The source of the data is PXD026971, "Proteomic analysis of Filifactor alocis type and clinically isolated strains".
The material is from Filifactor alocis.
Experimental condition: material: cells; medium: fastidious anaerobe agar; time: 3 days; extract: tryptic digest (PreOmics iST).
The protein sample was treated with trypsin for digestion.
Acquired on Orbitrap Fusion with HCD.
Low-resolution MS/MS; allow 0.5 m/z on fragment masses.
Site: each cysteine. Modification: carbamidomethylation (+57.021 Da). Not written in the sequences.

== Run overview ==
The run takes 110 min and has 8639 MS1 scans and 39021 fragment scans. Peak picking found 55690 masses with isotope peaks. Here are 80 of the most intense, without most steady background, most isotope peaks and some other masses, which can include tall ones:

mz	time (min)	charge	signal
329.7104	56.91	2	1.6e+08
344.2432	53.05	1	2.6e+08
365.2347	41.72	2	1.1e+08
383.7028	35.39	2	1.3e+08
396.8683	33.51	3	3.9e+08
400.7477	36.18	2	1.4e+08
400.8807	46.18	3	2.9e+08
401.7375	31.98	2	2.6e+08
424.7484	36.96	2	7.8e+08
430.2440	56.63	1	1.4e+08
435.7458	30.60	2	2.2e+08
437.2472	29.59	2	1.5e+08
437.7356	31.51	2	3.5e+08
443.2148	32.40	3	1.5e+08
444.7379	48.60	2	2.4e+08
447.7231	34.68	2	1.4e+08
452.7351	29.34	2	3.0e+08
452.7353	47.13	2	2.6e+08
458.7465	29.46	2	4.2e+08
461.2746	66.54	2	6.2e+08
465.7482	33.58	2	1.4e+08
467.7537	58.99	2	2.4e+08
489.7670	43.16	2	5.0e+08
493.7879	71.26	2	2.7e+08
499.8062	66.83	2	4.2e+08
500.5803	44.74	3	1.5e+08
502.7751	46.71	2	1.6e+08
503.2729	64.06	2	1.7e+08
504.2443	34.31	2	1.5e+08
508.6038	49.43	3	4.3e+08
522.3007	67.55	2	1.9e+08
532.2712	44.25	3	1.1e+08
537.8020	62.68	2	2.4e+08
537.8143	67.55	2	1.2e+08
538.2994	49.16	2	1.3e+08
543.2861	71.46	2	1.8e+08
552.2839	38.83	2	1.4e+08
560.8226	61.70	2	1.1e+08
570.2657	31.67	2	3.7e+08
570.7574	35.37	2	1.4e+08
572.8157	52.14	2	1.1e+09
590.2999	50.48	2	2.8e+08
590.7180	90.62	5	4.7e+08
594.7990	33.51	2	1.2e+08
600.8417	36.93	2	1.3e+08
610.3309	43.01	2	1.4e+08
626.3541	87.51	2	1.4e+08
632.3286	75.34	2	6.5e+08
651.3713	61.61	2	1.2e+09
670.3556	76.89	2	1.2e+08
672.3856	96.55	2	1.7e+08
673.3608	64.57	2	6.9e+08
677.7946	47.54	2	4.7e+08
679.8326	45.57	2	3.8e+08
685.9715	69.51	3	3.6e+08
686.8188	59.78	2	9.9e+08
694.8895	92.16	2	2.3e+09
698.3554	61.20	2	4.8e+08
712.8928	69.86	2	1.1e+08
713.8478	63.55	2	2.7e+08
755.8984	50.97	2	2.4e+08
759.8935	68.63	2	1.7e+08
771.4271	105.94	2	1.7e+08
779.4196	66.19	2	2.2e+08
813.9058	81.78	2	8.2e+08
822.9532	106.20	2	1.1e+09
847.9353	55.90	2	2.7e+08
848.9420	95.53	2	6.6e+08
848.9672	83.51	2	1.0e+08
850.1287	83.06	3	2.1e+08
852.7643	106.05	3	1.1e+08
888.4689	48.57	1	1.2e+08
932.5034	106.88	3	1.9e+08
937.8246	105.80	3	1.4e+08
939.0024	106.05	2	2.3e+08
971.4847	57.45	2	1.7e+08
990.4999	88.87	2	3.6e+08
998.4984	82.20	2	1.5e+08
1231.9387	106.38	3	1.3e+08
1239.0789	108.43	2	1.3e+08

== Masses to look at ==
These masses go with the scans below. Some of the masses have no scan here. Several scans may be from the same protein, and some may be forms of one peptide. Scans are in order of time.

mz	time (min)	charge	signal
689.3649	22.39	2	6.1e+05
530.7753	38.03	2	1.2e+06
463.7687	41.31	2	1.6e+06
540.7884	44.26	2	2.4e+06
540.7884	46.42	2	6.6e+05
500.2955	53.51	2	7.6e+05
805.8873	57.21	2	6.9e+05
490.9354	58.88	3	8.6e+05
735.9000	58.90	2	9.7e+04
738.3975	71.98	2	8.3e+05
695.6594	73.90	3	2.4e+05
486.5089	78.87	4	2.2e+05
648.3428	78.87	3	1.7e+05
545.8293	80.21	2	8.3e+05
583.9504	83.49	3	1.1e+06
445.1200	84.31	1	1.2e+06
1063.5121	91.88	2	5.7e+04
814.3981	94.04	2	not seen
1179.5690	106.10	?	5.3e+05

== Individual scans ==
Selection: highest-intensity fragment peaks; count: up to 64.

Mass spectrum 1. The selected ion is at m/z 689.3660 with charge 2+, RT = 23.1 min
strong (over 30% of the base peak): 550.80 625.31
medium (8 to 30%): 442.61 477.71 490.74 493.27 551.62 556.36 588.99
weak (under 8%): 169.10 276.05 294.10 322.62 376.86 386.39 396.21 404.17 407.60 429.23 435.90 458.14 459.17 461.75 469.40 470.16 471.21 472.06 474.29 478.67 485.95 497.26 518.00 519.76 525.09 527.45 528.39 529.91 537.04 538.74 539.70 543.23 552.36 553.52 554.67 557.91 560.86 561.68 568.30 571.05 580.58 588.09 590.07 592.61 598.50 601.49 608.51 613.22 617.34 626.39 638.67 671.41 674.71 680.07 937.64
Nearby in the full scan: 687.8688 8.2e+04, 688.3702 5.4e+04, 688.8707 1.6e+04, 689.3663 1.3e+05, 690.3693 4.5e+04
Marked peaks: no assignments
Leading candidate: no reliable match

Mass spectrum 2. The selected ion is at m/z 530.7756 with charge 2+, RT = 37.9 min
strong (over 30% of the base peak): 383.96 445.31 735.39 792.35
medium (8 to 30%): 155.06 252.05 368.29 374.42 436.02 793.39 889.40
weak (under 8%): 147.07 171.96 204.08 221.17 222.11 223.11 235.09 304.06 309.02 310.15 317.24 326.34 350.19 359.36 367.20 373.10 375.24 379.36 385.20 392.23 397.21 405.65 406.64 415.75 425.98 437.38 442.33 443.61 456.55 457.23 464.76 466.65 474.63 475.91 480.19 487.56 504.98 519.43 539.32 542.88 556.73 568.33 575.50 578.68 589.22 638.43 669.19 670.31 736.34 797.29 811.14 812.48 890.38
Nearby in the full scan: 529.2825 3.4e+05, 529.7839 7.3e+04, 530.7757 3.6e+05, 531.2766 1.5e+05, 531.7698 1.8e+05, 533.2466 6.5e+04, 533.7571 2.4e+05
Marked peaks:
- 147.07: y1
- 310.15: y2
- 367.20: y3
- 480.19: y4
- 735.39: y7
- 368.29: y7(2+)
- 792.35: y8
- 889.40: y9
- 445.31: y9(2+)
- 171.96: b2
- 155.06: b2-NH3
- 252.05: b3-NH3
- 309.02: b4-NH3
- 736.34: y7+i
- 793.39: y8+i
- 890.38: y9+i
Leading candidate: GNPGPSAIGYK
Conf.: 0.98

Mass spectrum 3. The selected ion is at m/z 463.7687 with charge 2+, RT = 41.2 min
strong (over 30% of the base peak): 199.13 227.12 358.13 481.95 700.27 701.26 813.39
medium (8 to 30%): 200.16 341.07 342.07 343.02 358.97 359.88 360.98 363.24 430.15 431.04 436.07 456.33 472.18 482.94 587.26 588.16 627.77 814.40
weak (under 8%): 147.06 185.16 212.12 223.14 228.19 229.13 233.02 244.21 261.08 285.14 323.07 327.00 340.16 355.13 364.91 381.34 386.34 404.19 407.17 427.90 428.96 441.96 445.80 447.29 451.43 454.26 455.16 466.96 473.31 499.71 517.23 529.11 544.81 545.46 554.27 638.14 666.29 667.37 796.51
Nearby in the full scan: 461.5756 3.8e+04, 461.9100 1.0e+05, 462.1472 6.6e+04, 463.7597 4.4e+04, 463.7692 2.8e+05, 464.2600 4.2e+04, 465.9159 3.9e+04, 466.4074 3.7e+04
Marked peaks:
- 147.06: y1
- 261.08: y2
- 358.13: y3
- 472.18: y4
- 587.26: y5
- 700.27: y6
- 813.39: y7
- 407.17: y7(2+)
- 227.12: b2
- 666.29: b6
- 341.07: y3-NH3
- 199.13: a2
- 358.97: y3+i
- 473.31: y4+i
- 588.16: y5+i
- 701.26: y6+i
- 814.40: y7+i
Leading candidate: ILLDNPNK
Conf.: 0.99

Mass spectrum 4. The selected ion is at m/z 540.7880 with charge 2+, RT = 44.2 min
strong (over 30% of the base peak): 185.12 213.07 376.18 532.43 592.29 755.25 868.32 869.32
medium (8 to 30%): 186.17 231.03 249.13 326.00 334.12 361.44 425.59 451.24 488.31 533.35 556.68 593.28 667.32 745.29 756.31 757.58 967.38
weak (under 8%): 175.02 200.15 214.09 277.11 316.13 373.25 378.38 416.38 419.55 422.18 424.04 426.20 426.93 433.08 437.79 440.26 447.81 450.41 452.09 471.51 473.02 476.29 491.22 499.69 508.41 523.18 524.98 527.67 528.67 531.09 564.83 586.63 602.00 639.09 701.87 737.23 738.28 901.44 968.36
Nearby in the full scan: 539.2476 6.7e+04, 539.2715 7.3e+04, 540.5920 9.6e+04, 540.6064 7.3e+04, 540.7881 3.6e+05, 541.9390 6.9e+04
Marked peaks:
- 175.02: y1
- 376.18: y4
- 491.22: y5
- 592.29: y6
- 755.25: y7
- 868.32: y8
- 967.38: y9
- 213.07: b2
- 737.23: y7-H2O
- 738.28: y7-NH3
- 425.59: y8-H2O(2+)
- 185.12: a2
- 593.28: y6+i
- 756.31: y7+i
- 869.32: y8+i
- 968.36: y9+i
Leading candidate: IVIYTDGGSR
Conf.: 0.99

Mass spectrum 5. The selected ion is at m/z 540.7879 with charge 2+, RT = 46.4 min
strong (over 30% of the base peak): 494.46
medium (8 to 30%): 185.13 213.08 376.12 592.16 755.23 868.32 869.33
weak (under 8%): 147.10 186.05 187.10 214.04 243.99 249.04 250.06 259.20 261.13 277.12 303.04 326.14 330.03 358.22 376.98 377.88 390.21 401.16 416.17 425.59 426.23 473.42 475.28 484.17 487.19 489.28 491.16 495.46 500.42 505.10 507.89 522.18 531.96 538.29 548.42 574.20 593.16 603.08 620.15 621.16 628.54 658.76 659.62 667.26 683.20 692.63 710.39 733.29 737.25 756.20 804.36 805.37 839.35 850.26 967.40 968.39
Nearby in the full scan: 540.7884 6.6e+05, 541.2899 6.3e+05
The same precursor as scan 4, but 2 min later. Recurring here: scan 4's b2, y4, y5, y6, y7, y8 and y9.
Marked peaks:
- 376.12: y4
- 491.16: y5
- 592.16: y6
- 755.23: y7
- 868.32: y8
- 967.40: y9
- 484.17: y9(2+)
- 213.08: b2
- 425.59: y8-H2O(2+)
- 185.13: a2
- 376.98: y4+i
- 593.16: y6+i
- 756.20: y7+i
- 869.33: y8+i
- 968.39: y9+i
Leading candidate: IVIYTDGGSR
Conf.: 0.99

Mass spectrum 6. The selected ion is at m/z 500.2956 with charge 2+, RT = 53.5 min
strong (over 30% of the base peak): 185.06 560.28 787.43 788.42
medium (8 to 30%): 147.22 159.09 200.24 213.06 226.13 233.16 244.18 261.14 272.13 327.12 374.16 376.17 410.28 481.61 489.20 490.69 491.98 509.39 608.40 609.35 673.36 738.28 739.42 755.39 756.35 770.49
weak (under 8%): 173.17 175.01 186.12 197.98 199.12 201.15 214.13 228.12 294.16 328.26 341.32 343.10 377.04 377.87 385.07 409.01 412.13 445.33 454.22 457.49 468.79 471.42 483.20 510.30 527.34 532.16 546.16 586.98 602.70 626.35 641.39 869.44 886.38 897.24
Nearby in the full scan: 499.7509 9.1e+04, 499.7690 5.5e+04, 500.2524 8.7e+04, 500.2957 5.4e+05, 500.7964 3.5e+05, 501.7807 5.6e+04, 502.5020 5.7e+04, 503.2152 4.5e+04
Marked peaks:
- 147.22: y1
- 261.14: y2
- 376.17: y3
- 489.20: y4
- 560.28: y5
- 673.36: y6
- 787.43: y7
- 213.06: b2
- 327.12: b3
- 739.42: b7
- 244.18: y2-NH3
- 869.44: y8-NH3
- 185.06: a2
- 377.04: y3+i
- 788.42: y7+i
Leading candidate: LVNLALDNK
Conf.: 0.99

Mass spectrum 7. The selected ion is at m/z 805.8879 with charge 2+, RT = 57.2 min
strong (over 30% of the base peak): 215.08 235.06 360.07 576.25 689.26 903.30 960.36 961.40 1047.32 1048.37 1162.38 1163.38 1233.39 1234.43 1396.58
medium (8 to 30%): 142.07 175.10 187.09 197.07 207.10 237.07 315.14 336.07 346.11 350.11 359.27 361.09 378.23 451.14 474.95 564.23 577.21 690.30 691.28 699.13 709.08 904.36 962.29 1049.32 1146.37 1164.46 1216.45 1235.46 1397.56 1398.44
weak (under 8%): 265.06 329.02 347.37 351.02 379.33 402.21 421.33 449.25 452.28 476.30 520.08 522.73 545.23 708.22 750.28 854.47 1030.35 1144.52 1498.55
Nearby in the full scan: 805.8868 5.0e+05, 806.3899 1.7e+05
Marked peaks:
- 175.10: y1
- 346.11: y3
- 474.95: y4
- 576.25: y5
- 689.26: y6
- 903.30: y8
- 960.36: y9
- 1047.32: y10
- 1162.38: y11
- 1233.39: y12
- 1396.58: y13
- 699.13: y13(2+)
- 215.08: b2
- 378.23: b3
- 449.25: b4
- 564.23: b5
- 708.22: b7
- 329.02: y3-NH3
- 1030.35: y10-NH3
- 1144.52: y11-H2O
- 1216.45: y12-NH3
- 197.07: b2-H2O
- 360.07: b3-H2O
- 187.09: a2
- 350.11: a3
- 421.33: a4
- 361.09: b3-H2O+i
- 577.21: y5+i
- 961.40: y9+i
- 1048.37: y10+i
- 1234.43: y12+i
- 1397.56: y13+i
Leading candidate: ITYADSGVDITEGNR
Conf.: 0.99

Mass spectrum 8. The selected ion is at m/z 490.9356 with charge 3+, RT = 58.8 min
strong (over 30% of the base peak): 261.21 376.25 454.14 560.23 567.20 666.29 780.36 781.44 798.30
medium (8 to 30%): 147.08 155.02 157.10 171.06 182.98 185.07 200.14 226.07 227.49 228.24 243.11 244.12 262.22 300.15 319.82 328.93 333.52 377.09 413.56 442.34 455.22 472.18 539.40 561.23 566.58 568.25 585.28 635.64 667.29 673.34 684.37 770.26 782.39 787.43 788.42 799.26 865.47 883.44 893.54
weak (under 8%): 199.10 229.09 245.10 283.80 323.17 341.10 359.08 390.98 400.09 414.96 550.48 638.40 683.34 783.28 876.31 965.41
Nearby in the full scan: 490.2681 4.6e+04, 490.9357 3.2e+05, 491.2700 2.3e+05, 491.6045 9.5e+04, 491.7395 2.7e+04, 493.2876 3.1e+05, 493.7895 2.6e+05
Compared with scan 6, this peptide measures about 471.21 Da heavier. The peaks in common include scan 6's y1, y2, y3, y5, y6 and y7. Moved by the same mass: that scan's b2 to 684.37 (b6 here), b3 to 798.30 (b7 here).
Marked peaks:
- 147.08: y1
- 261.21: y2
- 376.25: y3
- 560.23: y5
- 673.34: y6
- 787.43: y7
- 472.18: b4
- 585.28: b5
- 684.37: b6
- 798.30: b7
- 243.11: y2-H2O
- 244.12: y2-NH3
- 359.08: y3-NH3
- 182.98: b2-H2O
- 454.14: b4-H2O
- 567.20: b5-H2O
- 666.29: b6-H2O
- 780.36: b7-H2O
- 965.41: b9-NH3
- 539.40: b10-H2O(2+)
- 377.09: y3+i
- 455.22: b4-H2O+i
- 561.23: y5+i
- 667.29: b6-H2O+i
- 781.44: b7-H2O+i
- 788.42: y7+i
- 799.26: b7+i
Leading candidate: EADRLVNLALDNK
Conf.: 0.99

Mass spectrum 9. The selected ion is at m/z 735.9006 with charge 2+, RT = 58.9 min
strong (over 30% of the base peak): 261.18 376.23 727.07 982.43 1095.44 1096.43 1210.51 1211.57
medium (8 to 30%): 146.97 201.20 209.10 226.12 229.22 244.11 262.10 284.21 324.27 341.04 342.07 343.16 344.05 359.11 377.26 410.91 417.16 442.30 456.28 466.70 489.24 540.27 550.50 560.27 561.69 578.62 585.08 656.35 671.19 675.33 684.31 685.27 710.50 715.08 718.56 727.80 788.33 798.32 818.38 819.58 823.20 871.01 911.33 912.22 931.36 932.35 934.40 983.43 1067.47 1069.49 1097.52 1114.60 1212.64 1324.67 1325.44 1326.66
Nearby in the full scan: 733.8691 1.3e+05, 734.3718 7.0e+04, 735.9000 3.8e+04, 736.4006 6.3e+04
The same neutral mass as scan 8, at another charge and at about the same time. The peaks in common include scan 8's b5, b6, b7, y1, y2, y3 and y5.
Marked peaks:
- 146.97: y1
- 261.18: y2
- 376.23: y3
- 489.24: y4
- 560.27: y5
- 578.62: y10(2+)
- 201.20: b2
- 585.08: b5
- 684.31: b6
- 798.32: b7
- 911.33: b8
- 982.43: b9
- 1095.44: b10
- 1210.51: b11
- 1324.67: b12
- 244.11: y2-NH3
- 359.11: y3-NH3
- 656.35: y6-NH3 or a6
- 727.07: parent-H2O(2+)
- 377.26: y3+i
- 912.22: b8+i
- 983.43: b9+i
- 1096.43: b10+i
- 1211.57: b11+i
Leading candidate: EADRLVNLALDNK
Conf.: 0.99

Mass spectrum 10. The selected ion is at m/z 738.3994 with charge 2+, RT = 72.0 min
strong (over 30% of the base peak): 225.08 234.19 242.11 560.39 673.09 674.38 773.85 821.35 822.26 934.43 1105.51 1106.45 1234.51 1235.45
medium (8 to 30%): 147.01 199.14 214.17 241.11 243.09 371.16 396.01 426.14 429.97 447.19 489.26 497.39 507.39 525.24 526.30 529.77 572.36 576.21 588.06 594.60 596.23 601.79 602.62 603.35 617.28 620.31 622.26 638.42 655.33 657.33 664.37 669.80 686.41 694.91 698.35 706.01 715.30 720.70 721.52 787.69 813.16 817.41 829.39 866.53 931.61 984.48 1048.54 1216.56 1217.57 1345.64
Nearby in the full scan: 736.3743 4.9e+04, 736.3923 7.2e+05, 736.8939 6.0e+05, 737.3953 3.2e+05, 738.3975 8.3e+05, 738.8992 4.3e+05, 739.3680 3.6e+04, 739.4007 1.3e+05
Marked peaks:
- 147.01: y1
- 234.19: y2
- 447.19: y4
- 560.39: y5
- 674.38: y6
- 821.35: y7
- 934.43: y8
- 1048.54: y9
- 1105.51: y10
- 1234.51: y11
- 242.11: b2
- 371.16: b3
- 655.33: b6
- 657.33: y6-NH3
- 1216.56: y11-H2O
- 1217.57: y11-NH3
- 1345.64: y12-NH3
- 225.08: b2-NH3
- 525.24: b5-NH3
- 214.17: a2
- 822.26: y7+i
- 1106.45: y10+i
- 1235.45: y11+i
Leading candidate: IQEGNLFNLNVSK
Conf.: 0.99

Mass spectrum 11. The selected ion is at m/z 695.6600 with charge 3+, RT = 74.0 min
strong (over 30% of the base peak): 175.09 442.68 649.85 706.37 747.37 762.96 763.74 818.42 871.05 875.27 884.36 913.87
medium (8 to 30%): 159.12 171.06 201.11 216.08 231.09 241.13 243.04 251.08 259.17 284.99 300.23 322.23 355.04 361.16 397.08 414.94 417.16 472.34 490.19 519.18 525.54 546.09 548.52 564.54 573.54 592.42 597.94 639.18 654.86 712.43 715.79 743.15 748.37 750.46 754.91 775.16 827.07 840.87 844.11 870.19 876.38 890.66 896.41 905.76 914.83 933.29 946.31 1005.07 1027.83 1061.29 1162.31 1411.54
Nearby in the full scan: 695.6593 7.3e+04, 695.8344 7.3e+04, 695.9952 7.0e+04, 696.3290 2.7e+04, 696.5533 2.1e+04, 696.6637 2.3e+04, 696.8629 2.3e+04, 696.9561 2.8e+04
Marked peaks:
- 175.09: y1
- 519.18: y4
- 747.37: y6
- 884.36: y7
- 649.85: y10(2+)
- 1411.54: y11
- 706.37: y11(2+)
- 762.96: y12(2+)
- 827.07: y13(2+)
- 913.87: y15(2+)
- 259.17: b2
- 241.13: b2-H2O
- 231.09: a2
- 442.68: b8-H2O(2+) or y7(2+)
- 592.42: y9(2+) or b10-H2O(2+)
- 159.12: Imm-W
- 748.37: y6+i
Leading candidate: EESSQIIDWIHNNTQDR
Conf.: 0.99

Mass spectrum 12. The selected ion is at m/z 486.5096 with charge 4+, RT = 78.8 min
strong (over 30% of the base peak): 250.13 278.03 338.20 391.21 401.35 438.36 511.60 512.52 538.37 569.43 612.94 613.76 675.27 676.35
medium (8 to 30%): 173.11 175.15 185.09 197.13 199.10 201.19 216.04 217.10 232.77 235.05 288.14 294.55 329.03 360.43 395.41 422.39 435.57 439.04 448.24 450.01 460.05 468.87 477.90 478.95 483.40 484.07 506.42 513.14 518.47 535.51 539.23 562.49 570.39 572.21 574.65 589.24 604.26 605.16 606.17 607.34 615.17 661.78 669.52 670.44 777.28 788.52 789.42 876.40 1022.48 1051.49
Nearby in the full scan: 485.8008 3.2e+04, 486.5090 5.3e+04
Marked peaks:
- 175.15: y1
- 288.14: y2
- 401.35: y3
- 201.19: y3(2+)
- 538.37: y4
- 675.27: y5
- 338.20: y5(2+)
- 788.52: y6
- 438.36: y7(2+)
- 511.60: y8(2+)
- 569.43: y9(2+)
- 612.94: y10(2+)
- 669.52: y11(2+)
- 278.03: b2
- 391.21: b3
- 589.24: b5-NH3
- 250.13: a2
- 539.23: y4+i
- 676.35: y5+i
Leading candidate: NYISQLSDFSIHHILR
Conf.: 0.99

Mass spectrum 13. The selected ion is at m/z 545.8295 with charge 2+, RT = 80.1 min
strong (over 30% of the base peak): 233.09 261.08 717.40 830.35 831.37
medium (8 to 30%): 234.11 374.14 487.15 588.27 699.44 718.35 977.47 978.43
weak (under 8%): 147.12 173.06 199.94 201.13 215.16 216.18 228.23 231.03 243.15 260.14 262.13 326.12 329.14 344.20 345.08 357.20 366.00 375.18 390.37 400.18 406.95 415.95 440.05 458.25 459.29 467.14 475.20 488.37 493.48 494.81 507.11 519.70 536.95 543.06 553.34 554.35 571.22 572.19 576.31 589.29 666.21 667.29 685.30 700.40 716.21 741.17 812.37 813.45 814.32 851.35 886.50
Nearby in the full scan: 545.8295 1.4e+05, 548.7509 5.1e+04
Marked peaks:
- 147.12: y1
- 260.14: y2
- 487.15: y4
- 588.27: y5
- 717.40: y6
- 830.35: y7
- 977.47: y8
- 261.08: b2
- 571.22: y5-NH3
- 812.37: y7-H2O
- 233.09: a2
- 475.20: a4
- 374.14: y3 or b3
- 699.44: b6-H2O or y6-H2O
- 572.19: y5-NH3+i
- 589.29: y5+i
- 718.35: y6+i
- 978.43: y8+i
Leading candidate: LFLETLNLK
Conf.: 0.99

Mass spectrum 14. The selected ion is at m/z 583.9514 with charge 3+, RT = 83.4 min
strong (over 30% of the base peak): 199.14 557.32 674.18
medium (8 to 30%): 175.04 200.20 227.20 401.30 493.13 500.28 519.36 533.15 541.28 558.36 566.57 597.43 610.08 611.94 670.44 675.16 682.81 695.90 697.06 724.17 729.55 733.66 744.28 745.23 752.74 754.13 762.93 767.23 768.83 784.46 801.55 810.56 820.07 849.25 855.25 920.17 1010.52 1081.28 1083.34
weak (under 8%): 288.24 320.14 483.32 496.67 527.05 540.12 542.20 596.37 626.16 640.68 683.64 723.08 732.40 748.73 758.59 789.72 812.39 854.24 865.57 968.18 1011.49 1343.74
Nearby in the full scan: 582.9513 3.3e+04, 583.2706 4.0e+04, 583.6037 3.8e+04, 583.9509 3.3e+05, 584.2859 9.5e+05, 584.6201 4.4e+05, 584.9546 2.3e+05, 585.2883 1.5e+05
Marked peaks: no assignments
Leading candidate: unknown

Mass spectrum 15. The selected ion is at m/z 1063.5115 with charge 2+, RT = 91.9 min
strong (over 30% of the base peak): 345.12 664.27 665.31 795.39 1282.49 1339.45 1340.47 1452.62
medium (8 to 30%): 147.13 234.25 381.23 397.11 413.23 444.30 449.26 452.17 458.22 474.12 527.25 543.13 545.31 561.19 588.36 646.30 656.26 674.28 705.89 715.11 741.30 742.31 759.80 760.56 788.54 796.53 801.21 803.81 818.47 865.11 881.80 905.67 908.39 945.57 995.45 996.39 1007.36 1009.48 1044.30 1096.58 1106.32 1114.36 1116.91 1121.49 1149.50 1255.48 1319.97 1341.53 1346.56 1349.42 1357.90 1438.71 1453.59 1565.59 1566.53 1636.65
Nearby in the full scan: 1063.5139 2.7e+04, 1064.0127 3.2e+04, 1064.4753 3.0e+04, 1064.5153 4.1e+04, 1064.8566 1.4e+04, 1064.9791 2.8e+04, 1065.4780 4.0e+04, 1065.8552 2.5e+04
Marked peaks:
- 147.13: y1
- 397.11: y3
- 664.27: y6
- 795.39: y7
- 995.45: y9
- 1096.58: y10
- 1282.49: y12
- 1339.45: y13
- 1452.62: y14
- 1565.59: y15
- 1636.65: y16
- 561.19: b5
- 674.28: b6
- 543.13: b5-H2O
- 656.26: b6-H2O
- 646.30: y6-H2O or a6
- 665.31: y6+i
- 796.53: y7+i
- 1340.47: y13+i
- 1453.59: y14+i
- 1566.53: y15+i
Leading candidate: ESLCALIGGETAEMPGLYSK
Conf.: 0.99

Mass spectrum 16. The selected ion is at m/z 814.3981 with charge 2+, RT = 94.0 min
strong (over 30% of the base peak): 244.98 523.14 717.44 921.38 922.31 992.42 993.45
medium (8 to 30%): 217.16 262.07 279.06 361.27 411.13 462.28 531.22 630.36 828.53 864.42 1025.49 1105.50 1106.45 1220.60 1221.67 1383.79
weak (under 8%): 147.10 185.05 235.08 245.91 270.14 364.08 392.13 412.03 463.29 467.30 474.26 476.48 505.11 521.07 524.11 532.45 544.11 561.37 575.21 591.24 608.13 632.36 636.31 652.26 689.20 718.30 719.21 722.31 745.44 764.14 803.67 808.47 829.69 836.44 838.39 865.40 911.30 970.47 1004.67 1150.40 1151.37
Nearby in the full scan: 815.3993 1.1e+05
Marked peaks:
- 147.10: y1
- 262.07: y2
- 361.27: y3
- 474.26: y4
- 531.22: y5
- 630.36: y6
- 717.44: y7
- 864.42: y8
- 921.38: y9
- 992.42: y10
- 1105.50: y11
- 1220.60: y12
- 1383.79: y13
- 244.98: b2
- 523.14: b4
- 636.31: b5
- 764.14: b7
- 911.30: b8
- 505.11: b4-H2O
- 689.20: b6-H2O
- 217.16: a2
- 608.13: a5
- 524.11: b4+i
- 718.30: y7+i
- 865.40: y8+i
- 922.31: y9+i
- 993.45: y10+i
Leading candidate: DEYDLAGFSVGIVDK
Conf.: 0.99

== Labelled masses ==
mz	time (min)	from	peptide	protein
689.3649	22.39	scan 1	unlabelled	-
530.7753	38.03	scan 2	GNPGPSAIGYK	rnhA
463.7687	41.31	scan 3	ILLDNPNK	purR
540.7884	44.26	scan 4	IVIYTDGGSR	rnhA
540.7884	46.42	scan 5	IVIYTDGGSR	rnhA
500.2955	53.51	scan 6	LVNLALDNK	rnhA
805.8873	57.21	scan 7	ITYADSGVDITEGNR	purM
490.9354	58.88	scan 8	EADRLVNLALDNK	rnhA
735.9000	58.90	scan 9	EADRLVNLALDNK	rnhA
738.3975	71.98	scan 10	IQEGNLFNLNVSK	rnhA
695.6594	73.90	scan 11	EESSQIIDWIHNNTQDR	purM
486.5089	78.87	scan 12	NYISQLSDFSIHHILR	rnhA
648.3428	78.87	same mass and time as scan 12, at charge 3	NYISQLSDFSIHHILR	rnhA
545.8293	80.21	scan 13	LFLETLNLK	purM
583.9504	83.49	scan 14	unlabelled	-
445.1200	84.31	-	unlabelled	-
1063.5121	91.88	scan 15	ESLCALIGGETAEMPGLYSK	purM
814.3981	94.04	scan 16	DEYDLAGFSVGIVDK	purM
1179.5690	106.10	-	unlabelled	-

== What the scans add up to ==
- Scans 2, 4, 5, 6, 8, 9, 10 and 12: 6 peptides of Ribonuclease HI (rnhA, D6GSG0). These scans cover residues 4-24, 101-116, 121-133 and 136-148 of its 230 residues.
- Scans 7, 11, 13, 15 and 16: 5 peptides of Phosphoribosylformylglycinamidine cyclo-ligase (purM, D6GSD9). These scans cover residues 4-18, 131-165, 199-207 and 312-328 of its 348 residues.